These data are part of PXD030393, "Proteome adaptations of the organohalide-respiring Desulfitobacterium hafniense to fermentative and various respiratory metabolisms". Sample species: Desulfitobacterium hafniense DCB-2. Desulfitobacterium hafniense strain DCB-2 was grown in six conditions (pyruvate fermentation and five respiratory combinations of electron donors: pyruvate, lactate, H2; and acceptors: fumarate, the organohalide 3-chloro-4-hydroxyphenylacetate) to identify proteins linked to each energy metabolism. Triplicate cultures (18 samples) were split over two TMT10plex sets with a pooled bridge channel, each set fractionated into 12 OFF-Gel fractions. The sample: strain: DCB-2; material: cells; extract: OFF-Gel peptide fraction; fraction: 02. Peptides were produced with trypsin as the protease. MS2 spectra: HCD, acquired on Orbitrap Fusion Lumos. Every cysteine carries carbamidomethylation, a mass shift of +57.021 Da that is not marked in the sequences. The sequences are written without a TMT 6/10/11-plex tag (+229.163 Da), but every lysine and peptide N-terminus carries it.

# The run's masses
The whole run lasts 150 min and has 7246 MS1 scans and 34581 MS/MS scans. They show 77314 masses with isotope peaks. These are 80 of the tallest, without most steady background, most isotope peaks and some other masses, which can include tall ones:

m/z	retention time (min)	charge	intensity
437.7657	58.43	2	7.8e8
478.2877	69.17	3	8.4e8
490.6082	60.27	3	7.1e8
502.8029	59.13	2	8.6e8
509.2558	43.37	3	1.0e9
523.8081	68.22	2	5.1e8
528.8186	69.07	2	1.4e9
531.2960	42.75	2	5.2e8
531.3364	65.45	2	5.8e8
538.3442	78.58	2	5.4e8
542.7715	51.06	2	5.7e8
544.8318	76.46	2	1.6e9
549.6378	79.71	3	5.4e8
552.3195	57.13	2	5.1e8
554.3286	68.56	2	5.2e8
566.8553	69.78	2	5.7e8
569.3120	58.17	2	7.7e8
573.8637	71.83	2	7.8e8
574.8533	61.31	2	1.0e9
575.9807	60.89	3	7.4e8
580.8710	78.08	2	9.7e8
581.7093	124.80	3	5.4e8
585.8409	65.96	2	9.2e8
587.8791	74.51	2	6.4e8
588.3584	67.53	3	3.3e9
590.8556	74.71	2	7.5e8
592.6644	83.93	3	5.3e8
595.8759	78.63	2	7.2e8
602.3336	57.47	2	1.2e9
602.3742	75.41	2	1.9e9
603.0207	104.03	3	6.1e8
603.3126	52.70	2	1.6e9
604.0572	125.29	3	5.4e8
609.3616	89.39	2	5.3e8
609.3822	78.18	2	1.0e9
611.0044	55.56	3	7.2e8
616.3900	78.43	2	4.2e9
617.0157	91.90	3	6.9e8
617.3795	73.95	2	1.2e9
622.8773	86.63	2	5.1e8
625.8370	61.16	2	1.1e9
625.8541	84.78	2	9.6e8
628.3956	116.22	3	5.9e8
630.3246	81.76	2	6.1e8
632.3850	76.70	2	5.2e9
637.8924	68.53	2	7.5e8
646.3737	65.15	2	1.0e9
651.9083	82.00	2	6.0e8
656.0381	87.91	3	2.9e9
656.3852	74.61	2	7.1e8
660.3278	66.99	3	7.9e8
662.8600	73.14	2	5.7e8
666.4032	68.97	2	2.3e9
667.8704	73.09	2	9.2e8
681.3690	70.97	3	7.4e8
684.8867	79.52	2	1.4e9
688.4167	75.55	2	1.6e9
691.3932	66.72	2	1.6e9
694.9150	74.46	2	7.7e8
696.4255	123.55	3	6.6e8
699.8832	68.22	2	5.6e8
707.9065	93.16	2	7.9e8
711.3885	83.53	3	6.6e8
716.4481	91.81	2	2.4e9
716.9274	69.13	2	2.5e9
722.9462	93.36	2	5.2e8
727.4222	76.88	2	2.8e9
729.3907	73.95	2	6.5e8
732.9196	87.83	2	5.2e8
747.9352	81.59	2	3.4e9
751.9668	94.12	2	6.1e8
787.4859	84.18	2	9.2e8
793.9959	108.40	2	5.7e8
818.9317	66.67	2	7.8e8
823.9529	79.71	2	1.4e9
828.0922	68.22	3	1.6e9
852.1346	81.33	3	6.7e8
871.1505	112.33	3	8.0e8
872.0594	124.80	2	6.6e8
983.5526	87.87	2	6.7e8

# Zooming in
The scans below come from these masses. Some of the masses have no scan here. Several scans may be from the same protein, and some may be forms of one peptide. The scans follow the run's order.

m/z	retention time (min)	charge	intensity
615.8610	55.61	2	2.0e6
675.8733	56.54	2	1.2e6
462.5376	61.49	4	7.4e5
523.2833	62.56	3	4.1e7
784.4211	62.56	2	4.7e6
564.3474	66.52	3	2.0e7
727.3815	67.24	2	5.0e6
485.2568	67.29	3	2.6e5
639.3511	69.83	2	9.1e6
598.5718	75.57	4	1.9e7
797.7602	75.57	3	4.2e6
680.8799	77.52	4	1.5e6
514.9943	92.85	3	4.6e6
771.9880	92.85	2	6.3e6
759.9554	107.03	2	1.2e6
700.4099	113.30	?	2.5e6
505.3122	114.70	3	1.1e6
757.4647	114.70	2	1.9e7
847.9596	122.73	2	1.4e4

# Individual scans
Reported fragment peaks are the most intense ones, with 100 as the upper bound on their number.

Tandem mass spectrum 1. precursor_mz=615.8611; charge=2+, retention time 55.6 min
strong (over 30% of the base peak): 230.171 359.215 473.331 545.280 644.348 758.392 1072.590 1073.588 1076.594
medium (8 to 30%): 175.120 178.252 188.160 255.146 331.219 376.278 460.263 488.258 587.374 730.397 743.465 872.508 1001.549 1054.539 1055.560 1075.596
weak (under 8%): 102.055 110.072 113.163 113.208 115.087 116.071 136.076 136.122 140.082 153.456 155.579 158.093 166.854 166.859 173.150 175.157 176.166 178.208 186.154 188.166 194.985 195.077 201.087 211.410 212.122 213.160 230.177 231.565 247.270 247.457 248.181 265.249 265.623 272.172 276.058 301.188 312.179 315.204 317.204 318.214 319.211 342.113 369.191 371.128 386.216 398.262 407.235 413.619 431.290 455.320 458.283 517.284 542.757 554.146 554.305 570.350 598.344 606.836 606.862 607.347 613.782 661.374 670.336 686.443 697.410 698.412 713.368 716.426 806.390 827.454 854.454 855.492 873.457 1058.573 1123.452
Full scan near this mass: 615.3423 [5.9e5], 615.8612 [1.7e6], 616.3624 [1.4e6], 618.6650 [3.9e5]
Peak identities:
imm. E	102.055
tag ion	230.171
a1	331.219
b1	359.215
y1	376.278
y2-H2O	455.320
a2	460.263
y2	473.331
b2	488.258
a3	517.284
b3	545.280
y3-NH3	570.350
y3	587.374
parent-H2O 2+	606.862
parent-NH3 2+	607.347
b4	644.348
y4	686.443
a5	730.397
y5	743.465
b5	758.392
y6	872.508
Candidates:
  EQ(+0.98)GVNPK: high

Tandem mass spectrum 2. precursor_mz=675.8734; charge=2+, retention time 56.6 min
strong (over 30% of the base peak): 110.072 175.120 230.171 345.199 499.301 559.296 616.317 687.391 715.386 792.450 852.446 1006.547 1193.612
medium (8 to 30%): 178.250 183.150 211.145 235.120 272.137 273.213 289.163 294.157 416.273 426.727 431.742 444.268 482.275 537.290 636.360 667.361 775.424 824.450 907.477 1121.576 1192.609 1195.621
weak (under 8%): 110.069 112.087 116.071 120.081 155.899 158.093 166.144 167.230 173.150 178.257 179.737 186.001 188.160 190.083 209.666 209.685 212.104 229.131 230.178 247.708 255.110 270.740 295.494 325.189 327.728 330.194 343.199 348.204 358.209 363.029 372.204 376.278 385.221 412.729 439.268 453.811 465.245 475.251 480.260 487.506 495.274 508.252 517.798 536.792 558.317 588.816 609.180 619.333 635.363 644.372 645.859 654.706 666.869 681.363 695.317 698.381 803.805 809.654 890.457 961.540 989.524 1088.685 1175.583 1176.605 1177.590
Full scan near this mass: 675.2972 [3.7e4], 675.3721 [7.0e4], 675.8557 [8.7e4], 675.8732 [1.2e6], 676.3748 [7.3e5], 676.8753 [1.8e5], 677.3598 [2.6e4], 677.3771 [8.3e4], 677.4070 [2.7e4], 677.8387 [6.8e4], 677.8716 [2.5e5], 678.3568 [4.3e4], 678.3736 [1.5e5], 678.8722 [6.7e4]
Peak identities:
imm. H	110.072
imm. R-NH3	112.087
y1-NH3	158.093
y1	175.120
int. PI-CO	183.150
int. PI	211.145
tag ion	230.171
int. HP	235.120
y2-NH3	272.137
y2	289.163
int. GVH	294.157
int. PIN	325.189
b1	345.199
int. HPI	348.204
y3-NH3	385.221
a2	416.273
b6 2+	426.727
b2	444.268
b7 2+	475.251
y4-NH3	482.275
y4	499.301
b3	559.296
b9 2+	588.816
b4	616.317
y5-NH3	619.333
y5	636.360
parent-H2O 2+	666.869
parent-NH3 2+	667.361
a5	687.391
b5	715.386
y7-NH3	775.424
y7	792.450
a6	824.450
b6	852.446
y8-NH3	890.457
y8	907.477
y9-NH3	989.524
y9	1006.547
Candidates:
  DVDGVHPINR: high

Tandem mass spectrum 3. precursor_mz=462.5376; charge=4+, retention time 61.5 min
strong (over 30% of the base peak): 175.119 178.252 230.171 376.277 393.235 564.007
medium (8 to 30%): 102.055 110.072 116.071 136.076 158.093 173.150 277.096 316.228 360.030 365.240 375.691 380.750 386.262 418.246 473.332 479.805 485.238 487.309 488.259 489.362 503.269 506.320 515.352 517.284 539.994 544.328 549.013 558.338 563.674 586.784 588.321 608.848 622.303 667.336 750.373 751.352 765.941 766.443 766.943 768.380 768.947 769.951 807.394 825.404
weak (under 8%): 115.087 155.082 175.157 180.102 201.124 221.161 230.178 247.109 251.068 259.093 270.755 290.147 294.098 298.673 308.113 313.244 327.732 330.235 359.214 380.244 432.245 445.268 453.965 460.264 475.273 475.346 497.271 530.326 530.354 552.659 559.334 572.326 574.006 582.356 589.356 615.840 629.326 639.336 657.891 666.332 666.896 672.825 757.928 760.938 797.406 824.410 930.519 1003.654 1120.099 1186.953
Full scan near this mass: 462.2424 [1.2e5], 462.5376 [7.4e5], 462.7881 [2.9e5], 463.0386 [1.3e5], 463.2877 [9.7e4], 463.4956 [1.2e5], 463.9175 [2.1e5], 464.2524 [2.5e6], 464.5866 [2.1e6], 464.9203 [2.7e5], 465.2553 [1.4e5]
Peak identities:
imm. E	102.055
y1-NH3	158.093
y1	175.119
tag ion	230.171
y3 2+	316.228
b1	359.214
y4 2+	380.750
y5 2+	445.268
y7 3+	453.965
a2	460.264
b4 2+	479.805
b2	488.259
y2-NH3	515.352
b5 2+	544.328
b8 3+	558.338
b6 2+	608.848
Candidates:
  EEIKEEVKR: high

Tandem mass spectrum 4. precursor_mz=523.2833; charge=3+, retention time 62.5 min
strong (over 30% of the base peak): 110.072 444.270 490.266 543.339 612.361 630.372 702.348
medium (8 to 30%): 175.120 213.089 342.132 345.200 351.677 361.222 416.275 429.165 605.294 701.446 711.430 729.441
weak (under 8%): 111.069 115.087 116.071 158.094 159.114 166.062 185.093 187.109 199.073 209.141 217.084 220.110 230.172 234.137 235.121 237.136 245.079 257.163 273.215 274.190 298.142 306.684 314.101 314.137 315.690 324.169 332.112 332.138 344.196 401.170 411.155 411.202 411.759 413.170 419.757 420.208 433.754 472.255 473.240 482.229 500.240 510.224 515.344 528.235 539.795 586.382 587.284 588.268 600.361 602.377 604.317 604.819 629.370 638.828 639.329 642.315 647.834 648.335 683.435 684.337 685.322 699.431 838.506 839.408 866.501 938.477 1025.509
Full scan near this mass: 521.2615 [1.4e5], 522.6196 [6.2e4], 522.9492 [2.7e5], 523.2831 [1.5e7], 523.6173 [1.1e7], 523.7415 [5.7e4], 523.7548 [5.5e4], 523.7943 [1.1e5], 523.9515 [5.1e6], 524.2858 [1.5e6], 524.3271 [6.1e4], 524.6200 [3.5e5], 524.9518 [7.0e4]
Peak identities:
imm. H	110.072
y1-NH3	158.094
int. VS-CO	159.114
y1	175.120
int. PD-CO	185.093
int. VS	187.109
int. ES-H2O	199.073
int. VH-CO	209.141
int. PD	213.089
int. ES	217.084
tag ion	230.172
int. HP	235.121
int. VH	237.136
int. DE	245.079
y2-NH3	257.163
y2	274.190
int. DES-H2O	314.101
int. SVH	324.169
int. DES	332.112
int. PDE	342.132
y3-NH3	344.196
b1	345.200
y6 2+	351.677
y3	361.222
y7-H2O 2+	411.202
a2	416.275
y7 2+	420.208
int. PDES	429.165
b6 2+	433.754
b2	444.270
y4-H2O	472.255
y4-NH3	473.240
y4	490.266
a3	515.344
int. PDESV	528.235
b8 2+	539.795
b3	543.339
y5-H2O	587.284
y5-NH3	588.268
a4	602.377
b9 2+	604.317
b9 2+ iso1	604.819
y5	605.294
b4-H2O	612.361
b4	630.372
b10-H2O 2+	638.828
b10-H2O 2+ iso1	639.329
b10 2+	647.834
b10 2+ iso1	648.335
y6-H2O	684.337
y6-NH3	685.322
a5	701.446
y6	702.348
b5-H2O	711.430
b5	729.441
a6	838.506
y7	839.408
b6	866.501
y8	938.477
y9	1025.509
Candidates:
  DVVSVHPDESVR: high

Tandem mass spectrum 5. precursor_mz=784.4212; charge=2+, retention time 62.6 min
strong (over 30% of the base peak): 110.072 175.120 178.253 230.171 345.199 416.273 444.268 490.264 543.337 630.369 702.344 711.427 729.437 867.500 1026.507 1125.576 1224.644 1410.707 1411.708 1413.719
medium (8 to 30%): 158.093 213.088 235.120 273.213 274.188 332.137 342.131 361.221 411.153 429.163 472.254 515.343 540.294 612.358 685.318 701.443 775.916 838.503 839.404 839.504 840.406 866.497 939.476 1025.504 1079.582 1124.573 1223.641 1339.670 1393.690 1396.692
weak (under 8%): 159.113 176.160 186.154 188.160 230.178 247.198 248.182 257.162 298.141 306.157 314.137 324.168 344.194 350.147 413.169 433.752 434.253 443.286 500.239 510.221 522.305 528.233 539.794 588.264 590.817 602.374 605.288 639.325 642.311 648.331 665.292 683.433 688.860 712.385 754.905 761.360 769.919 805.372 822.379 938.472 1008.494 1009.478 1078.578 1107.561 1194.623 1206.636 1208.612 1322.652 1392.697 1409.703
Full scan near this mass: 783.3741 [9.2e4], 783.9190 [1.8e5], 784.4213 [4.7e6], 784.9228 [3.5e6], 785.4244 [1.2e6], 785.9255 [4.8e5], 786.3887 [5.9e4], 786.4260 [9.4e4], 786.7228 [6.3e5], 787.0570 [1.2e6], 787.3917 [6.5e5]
The same neutral mass as scan 4, at another charge and at about the same time. The peaks in common include that scan's y2, y3, y4, y5, y6, y7, y8 and y9.
Peak identities:
imm. H	110.072
y1-NH3	158.093
y1	175.120
int. PD	213.088
tag ion	230.171
int. HP	235.120
y2-NH3	257.162
y2	274.188
int. SVH-H2O	306.157
int. SVH	324.168
int. PDE	342.131
y3-NH3	344.194
b1	345.199
int. HPD	350.147
y3	361.221
a2	416.273
int. PDES	429.163
b6 2+	433.752
b2	444.268
y4-H2O	472.254
y4	490.264
a3	515.343
int. PDESV	528.233
b8 2+	539.794
b3	543.337
y5-NH3	588.264
a4	602.374
y5	605.288
b4-H2O	612.358
b4	630.369
y6-NH3	685.318
a5	701.443
y6	702.344
b5-H2O	711.427
b5	729.437
y7-NH3	822.379
a6	838.503
y7	839.404
b6	866.497
y8	938.472
y9	1025.504
b8	1078.578
y10	1124.573
y11	1223.641
Candidates:
  DVVSVHPDESVR: high

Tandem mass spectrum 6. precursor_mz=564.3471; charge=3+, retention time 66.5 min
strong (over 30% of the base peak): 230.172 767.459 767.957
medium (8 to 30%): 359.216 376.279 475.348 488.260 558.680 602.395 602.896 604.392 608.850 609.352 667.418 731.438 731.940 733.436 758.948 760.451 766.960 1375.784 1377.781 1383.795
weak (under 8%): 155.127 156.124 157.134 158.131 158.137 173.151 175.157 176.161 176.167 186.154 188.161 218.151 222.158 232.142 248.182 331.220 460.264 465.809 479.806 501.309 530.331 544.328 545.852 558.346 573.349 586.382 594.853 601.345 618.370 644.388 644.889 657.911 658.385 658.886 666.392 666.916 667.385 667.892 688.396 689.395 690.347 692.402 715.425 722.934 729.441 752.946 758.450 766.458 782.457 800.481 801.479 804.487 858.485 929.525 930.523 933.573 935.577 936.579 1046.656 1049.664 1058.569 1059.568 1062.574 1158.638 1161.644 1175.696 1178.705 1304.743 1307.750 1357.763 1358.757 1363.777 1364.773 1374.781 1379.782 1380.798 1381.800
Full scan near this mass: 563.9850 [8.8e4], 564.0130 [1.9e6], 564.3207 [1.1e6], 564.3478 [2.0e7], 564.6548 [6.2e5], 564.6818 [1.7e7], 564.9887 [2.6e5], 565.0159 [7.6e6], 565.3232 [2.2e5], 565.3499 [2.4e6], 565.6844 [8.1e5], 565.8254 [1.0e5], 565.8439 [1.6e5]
Against scan 3, this peptide measures about 156.10 Da lighter. The peaks in common include that scan's b1, b2, b4 2+, b5 2+ and b6 2+.
Peak identities:
tag ion	230.172
a1	331.220
b1	359.216
y1	376.279
a2	460.264
y2	475.348
b4 2+	479.806
b2	488.260
b5 2+	544.328
y5 2+	545.852
parent-H2O 3+	558.346
a3	573.349
y3-H2O	586.382
b3	601.345
y6 2+	602.395
y6 2+ iso1	602.896
y3	604.392
b6 2+	608.850
b6 2+ iso1	609.352
y7-H2O 2+	657.911
b7 2+	658.385
b7 2+ iso1	658.886
y7 2+	666.916
y7 2+ iso1	667.418
y4-H2O	715.425
int. EIKE	729.441
y4	733.436
Candidates:
  EEIKEEVK: high

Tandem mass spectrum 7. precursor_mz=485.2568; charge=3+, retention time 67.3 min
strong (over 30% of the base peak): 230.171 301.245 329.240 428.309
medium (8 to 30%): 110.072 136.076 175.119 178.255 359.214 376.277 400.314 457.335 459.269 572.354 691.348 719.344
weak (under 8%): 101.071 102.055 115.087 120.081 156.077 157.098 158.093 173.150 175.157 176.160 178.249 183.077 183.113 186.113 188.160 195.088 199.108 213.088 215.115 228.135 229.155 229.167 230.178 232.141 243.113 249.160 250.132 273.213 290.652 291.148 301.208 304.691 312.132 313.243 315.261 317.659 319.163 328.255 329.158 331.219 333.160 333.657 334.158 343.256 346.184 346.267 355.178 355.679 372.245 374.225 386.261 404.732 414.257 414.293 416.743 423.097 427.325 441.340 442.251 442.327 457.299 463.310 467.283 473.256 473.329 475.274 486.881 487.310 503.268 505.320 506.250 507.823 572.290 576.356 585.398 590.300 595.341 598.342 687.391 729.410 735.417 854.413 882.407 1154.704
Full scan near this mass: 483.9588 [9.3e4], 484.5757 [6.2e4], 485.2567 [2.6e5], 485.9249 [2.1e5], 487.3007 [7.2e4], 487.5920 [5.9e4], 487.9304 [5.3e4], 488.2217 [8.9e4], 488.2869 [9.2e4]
Peak identities:
imm. E	102.055
imm. Y	136.076
y1-NH3	158.093
y1	175.119
y2-NH3	215.115
tag ion	230.171
y2	232.141
y3-NH3	329.158
y3	346.184
b2	374.225
y4	459.269
a3	475.274
b3	503.268
b4-H2O	572.290
y5	572.354
b4	590.300
a5	691.348
b5	719.344
y6	735.417
a6	854.413
b6	882.407
Candidates:
  SGESEYLINGR: high

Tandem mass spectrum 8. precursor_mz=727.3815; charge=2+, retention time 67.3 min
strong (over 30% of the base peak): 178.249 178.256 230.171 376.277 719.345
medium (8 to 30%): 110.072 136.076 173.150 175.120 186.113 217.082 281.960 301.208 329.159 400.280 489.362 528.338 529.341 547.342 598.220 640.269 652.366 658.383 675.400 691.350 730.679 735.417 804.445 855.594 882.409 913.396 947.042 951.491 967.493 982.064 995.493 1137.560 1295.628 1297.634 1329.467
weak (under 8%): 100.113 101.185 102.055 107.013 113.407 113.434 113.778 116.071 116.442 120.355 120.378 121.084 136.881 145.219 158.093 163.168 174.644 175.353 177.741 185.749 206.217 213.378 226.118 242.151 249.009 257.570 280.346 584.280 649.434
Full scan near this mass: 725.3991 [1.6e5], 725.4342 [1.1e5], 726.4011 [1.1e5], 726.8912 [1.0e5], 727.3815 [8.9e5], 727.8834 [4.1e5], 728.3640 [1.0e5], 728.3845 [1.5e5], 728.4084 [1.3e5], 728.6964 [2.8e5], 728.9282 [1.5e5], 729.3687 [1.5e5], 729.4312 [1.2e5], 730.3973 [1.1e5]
The same neutral mass as scan 7, at another charge and at about the same time. Recurring here: that scan's b5, b6, y1 and y6.
Peak identities:
imm. E	102.055
imm. Y	136.076
y1-NH3	158.093
y1	175.120
tag ion	230.171
y3-NH3	329.159
a5	691.350
b5	719.345
y6	735.417
b6	882.409
y8	951.491
a7	967.493
b7	995.493
y10	1137.560
Candidates:
  SGESEYLINGR: high

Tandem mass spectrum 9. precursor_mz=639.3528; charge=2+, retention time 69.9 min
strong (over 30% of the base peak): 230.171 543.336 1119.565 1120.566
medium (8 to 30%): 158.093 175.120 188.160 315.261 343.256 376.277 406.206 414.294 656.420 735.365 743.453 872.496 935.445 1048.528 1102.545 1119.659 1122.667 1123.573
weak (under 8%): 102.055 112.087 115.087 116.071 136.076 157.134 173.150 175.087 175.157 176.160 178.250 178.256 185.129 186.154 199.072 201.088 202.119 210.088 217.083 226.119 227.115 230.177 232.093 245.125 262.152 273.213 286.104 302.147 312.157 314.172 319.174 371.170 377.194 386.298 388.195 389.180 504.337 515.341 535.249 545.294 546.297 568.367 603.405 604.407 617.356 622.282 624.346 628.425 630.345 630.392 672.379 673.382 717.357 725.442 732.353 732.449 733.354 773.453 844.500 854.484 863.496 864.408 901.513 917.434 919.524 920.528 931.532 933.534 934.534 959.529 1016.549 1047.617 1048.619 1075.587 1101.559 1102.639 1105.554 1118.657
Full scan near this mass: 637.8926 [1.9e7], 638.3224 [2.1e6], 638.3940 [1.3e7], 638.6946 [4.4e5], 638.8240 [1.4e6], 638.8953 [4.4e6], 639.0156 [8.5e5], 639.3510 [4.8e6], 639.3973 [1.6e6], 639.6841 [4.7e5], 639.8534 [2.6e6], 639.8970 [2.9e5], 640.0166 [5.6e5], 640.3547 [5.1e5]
Peak identities:
imm. E	102.055
imm. R-NH3	112.087
y1-NH3	158.093
y1	175.120
int. SE-H2O	199.072
int. AE	201.088
int. SE	217.083
tag ion	230.171
int. SGS	232.093
y2-NH3	245.125
y2	262.152
y3-NH3	302.147
int. AEL	314.172
a1	315.261
y3	319.174
b1	343.256
a2	386.298
y4-H2O	388.195
y4-NH3	389.180
y4	406.206
b2	414.294
a3	515.341
y5	535.249
b3	543.336
y6	622.282
a4	628.425
parent-H2O 2+	630.345
b4	656.420
y7-H2O	717.357
b5-H2O	725.442
y7	735.365
b5	743.453
a6	844.500
b6-H2O	854.484
y8	864.408
b6	872.496
y9-H2O	917.434
a7	931.532
y9	935.445
b7	959.529
b8	1016.549
Candidates:
  LAELSESGSR: high

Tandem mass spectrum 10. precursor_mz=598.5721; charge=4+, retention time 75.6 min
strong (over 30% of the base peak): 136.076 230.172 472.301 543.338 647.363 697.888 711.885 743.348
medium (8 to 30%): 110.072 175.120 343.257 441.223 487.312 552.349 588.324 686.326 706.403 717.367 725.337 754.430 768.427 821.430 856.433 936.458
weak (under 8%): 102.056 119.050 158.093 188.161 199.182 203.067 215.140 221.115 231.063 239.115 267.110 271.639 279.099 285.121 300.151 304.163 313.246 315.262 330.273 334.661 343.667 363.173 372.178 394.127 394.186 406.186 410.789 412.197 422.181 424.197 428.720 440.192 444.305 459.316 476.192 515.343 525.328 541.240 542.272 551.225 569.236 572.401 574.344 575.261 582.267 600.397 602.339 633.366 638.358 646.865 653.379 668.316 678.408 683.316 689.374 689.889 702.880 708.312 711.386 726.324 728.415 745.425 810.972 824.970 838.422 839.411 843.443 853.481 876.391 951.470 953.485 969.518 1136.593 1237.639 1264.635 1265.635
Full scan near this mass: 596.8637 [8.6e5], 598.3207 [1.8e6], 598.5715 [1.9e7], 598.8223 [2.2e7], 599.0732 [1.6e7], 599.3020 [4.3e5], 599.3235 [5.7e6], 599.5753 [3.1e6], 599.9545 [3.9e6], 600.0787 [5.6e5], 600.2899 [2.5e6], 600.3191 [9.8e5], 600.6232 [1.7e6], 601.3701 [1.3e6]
Peak identities:
imm. E	102.056
imm. H	110.072
imm. Y	136.076
y1-NH3	158.093
y1	175.120
int. DD-CO	203.067
y3 2+	221.115
tag ion	230.172
int. DD	231.063
int. TH	239.115
int. HE	267.110
y4 2+	271.639
int. YD	279.099
y5 2+	300.151
y2	304.163
a1	315.262
y6-H2O 2+	334.661
b1	343.257
y6 2+	343.667
y7-H2O 2+	363.173
y7 2+	372.178
int. YDD	394.127
y3-NH3	424.197
y8 2+	428.720
y3	441.223
a2	444.305
int. KE-CO	459.316
b2	472.301
int. KE	487.312
a3	515.343
b3-H2O	525.328
y4	542.272
b3	543.338
y5-NH3	582.267
int. DDK	588.324
int. KEL	600.397
int. DKE	602.339
b7-H2O 2+	638.358
b7 2+	647.363
y6-H2O	668.316
a4	678.408
y6	686.326
b8-H2O 2+	702.880
b4	706.403
b8 2+	711.885
int. DDKE	717.367
y7-H2O	725.337
y7-NH3	726.324
y11 2+	728.415
y7	743.348
b9 2+	768.427
b5	821.430
b10 2+	824.970
y8-H2O	838.422
y8-NH3	839.411
y13 2+	843.443
b11 2+	853.481
y8	856.433
b6	936.458
y9	969.518
Candidates:
  LEAYDDKELIGSGTHER: high

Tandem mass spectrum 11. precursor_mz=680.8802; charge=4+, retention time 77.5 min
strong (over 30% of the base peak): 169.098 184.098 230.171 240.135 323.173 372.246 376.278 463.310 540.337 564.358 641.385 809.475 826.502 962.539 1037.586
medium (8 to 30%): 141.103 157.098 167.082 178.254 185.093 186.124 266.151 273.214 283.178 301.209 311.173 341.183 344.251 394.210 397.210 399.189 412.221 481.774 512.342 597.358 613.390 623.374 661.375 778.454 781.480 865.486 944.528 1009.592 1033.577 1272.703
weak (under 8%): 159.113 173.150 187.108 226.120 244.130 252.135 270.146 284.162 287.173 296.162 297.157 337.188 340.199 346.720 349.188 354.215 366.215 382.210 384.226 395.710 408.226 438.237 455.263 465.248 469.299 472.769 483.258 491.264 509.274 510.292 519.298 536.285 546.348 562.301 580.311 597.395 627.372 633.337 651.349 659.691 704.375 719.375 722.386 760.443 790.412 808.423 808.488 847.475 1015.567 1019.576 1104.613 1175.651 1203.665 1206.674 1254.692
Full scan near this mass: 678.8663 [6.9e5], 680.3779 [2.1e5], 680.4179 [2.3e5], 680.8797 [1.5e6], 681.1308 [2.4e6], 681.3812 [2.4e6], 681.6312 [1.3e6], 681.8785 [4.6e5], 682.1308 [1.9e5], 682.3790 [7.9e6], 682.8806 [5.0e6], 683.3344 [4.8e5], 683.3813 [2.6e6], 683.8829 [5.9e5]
Peak identities: nothing assigned
Candidates: no peptide assigned

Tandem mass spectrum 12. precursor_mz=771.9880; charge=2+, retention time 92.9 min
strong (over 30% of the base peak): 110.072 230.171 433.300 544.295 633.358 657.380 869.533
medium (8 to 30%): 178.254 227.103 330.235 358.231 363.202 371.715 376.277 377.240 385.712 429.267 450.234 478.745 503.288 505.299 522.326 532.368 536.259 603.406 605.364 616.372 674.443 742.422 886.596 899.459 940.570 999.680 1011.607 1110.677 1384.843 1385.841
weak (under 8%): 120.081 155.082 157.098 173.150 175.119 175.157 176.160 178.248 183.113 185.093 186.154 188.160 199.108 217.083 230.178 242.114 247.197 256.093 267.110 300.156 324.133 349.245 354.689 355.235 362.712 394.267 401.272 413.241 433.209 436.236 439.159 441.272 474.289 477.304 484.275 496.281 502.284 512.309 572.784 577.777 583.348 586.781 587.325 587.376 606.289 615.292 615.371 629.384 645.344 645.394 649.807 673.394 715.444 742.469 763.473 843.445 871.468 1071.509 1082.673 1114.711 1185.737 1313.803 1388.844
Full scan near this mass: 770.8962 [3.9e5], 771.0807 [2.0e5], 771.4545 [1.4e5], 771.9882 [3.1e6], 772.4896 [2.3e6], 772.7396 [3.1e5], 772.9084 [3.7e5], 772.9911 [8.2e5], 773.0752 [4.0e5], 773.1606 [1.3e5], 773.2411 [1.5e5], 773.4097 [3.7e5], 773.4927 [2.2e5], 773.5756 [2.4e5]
Peak identities:
tag ion	230.171
int. ADI	300.156
a1	330.235
int. IVAA	355.235
b1	358.231
y1	376.277
a2	401.272
int. ADII	413.241
b2	429.267
y2	433.300
int. DIIV	441.272
y3	532.368
b3	544.295
y4	603.406
a4	629.384
b4	657.380
y5	674.443
parent-NH3 2+	763.473
b6	869.533
y7	886.596
b7	940.570
y8	999.680
b8	1011.607
b9	1110.677
y9	1114.711
y10	1185.737
Candidates:
  QADIIVAAVGK: high

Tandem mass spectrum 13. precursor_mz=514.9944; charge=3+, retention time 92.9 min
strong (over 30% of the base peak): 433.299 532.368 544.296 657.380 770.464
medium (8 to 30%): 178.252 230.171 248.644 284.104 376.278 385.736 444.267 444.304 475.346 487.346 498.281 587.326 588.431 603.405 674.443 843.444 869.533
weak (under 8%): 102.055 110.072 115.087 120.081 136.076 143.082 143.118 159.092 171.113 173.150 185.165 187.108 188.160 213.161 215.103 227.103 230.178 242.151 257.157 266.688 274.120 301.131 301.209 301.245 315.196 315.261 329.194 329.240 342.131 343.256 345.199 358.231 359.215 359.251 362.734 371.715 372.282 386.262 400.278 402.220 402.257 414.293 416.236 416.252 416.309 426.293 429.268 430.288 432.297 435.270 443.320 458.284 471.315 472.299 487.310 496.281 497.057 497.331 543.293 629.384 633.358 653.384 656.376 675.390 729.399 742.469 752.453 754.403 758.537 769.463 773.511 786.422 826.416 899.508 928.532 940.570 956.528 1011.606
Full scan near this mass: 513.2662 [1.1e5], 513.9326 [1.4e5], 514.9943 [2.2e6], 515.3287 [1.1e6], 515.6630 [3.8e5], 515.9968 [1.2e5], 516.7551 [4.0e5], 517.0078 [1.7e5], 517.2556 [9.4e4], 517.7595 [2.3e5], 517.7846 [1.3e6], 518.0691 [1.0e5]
The same neutral mass as scan 12, in a different charge state and at about the same time. The peaks in common include scan 12's b6, b7, b8, y1, y2, y3, y4 and y5.
Peak identities:
int. AA-CO	115.087
int. AA	143.082
int. VA-CO	143.118
int. VA	171.113
int. IV-CO	185.165
int. IV	213.161
tag ion	230.171
int. VAA	242.151
y3 2+	266.688
b1	358.231
y1-NH3	359.251
y1	376.278
b2	429.268
y2	433.299
y3	532.368
b3	544.296
y4	603.405
a4	629.384
b4	657.380
y5	674.443
a5	742.469
b5-H2O	752.453
b5	770.464
y6	773.511
b6	869.533
b7	940.570
b8	1011.606
Candidates:
  QADIIVAAVGK: high

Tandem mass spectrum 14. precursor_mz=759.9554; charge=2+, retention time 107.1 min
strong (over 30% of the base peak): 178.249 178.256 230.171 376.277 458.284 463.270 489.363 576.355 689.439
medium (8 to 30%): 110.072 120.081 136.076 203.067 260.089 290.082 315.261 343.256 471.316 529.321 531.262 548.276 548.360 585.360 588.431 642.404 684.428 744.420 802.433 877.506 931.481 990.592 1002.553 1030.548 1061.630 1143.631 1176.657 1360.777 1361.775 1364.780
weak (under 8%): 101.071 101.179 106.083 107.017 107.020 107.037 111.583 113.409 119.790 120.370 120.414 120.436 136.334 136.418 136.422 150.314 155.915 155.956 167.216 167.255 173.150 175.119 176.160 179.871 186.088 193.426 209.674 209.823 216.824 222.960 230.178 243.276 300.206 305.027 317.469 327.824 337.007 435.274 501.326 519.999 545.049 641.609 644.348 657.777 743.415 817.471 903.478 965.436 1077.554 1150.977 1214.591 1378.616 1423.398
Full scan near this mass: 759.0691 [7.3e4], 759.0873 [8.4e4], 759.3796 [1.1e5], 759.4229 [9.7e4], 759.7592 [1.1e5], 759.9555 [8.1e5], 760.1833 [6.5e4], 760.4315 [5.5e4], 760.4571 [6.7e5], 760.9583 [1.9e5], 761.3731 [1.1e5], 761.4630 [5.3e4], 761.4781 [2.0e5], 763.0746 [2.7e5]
Peak identities:
tag ion	230.171
a1	315.261
b1	343.256
y1	376.277
b2	458.284
y2	489.363
a3	501.326
b3	529.321
y3	588.431
b4	642.404
b5	802.433
y5	877.506
b6	931.481
y6	990.592
a7	1002.553
b7	1030.548
y7	1061.630
b8	1143.631
y8	1176.657
Candidates:
  IDALCEVLK: high

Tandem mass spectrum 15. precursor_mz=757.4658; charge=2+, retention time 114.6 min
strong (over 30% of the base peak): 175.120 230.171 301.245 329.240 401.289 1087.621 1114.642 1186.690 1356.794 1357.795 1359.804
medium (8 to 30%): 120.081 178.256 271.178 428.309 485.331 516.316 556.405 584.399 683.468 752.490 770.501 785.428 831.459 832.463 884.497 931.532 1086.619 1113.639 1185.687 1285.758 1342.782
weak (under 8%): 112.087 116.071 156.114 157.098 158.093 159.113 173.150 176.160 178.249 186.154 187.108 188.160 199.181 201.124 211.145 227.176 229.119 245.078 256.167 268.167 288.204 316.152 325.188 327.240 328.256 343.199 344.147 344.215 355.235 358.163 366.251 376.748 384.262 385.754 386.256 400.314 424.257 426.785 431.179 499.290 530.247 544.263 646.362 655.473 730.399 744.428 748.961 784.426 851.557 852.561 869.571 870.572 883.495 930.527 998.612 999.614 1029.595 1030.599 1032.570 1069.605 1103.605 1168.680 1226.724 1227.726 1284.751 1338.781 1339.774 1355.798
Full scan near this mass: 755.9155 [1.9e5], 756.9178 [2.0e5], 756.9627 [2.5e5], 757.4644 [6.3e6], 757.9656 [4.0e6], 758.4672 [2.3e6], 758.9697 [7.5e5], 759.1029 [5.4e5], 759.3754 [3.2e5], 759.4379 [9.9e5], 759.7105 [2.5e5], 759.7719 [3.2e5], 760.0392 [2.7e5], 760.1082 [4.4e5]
Peak identities:
imm. R-NH3	112.087
int. VG	157.098
y1-NH3	158.093
int. VS-CO	159.113
y1	175.120
int. VS	187.108
int. LL-CO	199.181
int. VE-CO	201.124
int. LL	227.176
int. VE	229.119
tag ion	230.171
int. ED	245.078
int. VGV	256.167
y2-NH3	271.178
y2	288.204
a1	301.245
int. SVE	316.152
b1	329.240
int. GVVS	343.199
int. VED	344.147
int. VGVV	355.235
int. EDL	358.163
y3-NH3	384.262
a2	400.314
y3	401.289
b2	428.309
int. SVED	431.179
b3	485.331
y4-NH3	499.290
y4	516.316
a4	556.405
b4	584.399
a5	655.473
b5	683.468
y6	744.428
b6-H2O	752.490
b6	770.501
y7	831.459
b7-H2O	851.557
b7	869.571
y8	930.527
b8	998.612
y9	1029.595
y10	1086.619
b9	1113.639
y11	1185.687
b10	1226.724
Candidates:
  VVGVVSVEDLLR: high

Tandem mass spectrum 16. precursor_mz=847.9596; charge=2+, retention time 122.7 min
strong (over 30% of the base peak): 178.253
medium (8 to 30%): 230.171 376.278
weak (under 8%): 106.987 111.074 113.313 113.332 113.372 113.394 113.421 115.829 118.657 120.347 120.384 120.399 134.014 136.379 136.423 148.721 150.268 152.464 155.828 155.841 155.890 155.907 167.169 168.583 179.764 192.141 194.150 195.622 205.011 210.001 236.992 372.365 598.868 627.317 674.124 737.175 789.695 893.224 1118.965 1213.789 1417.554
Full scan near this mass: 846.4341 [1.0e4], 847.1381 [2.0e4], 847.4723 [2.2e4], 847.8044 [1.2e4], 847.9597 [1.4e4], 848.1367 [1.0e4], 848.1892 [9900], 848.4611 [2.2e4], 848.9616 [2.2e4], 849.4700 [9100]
Peak identities: nothing assigned
Candidates: no reliable match

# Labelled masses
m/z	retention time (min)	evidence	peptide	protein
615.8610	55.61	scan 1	EQ(+0.98)GVNPK	folD2
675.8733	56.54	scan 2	DVDGVHPINR	folD2
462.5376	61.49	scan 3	EEIKEEVKR	folD2
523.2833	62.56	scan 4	DVVSVHPDESVR	Putative signal transduction protein with CBS domains (B8FV96)
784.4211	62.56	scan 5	DVVSVHPDESVR	Putative signal transduction protein with CBS domains (B8FV96)
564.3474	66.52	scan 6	EEIKEEVK	folD2
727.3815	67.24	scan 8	SGESEYLINGR	Uncharacterized protein (B8G2E5)
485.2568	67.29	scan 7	SGESEYLINGR	Uncharacterized protein (B8G2E5)
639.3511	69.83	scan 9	LAELSESGSR	Uncharacterized protein (B8G2E5)
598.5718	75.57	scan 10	LEAYDDKELIGSGTHER	Thioesterase superfamily protein (B8G028)
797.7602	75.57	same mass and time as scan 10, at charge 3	LEAYDDKELIGSGTHER	Thioesterase superfamily protein (B8G028)
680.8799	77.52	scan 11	not assigned	-
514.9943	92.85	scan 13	QADIIVAAVGK	folD2
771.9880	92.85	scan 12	QADIIVAAVGK	folD2
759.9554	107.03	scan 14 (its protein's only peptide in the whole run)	IDALCEVLK	Acetolactate synthase small subunit (B8FQU6) (rests on one peptide)
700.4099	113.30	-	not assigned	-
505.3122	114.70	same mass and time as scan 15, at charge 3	VVGVVSVEDLLR	Putative signal transduction protein with CBS domains (B8FV96)
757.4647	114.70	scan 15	VVGVVSVEDLLR	Putative signal transduction protein with CBS domains (B8FV96)
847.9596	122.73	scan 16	not assigned	-

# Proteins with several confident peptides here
- Scans 1, 2, 3, 6, 12 and 13: 5 peptides of Bifunctional protein FolD 2 (folD2, Q24UZ7). These scans cover residues 16-24, 27-33, 117-126 and 200-210 of its 284 residues.
- Scans 4, 5 and 15: 2 peptides of Putative signal transduction protein with CBS domains (Dhaf_2578, B8FV96). These scans cover residues 75-86 and 108-119 of its 124 residues.
- Scans 7, 8 and 9: 2 peptides of Uncharacterized protein (Dhaf_3277, B8G2E5). These scans cover residues 25-34 and 344-354 of its 437 residues.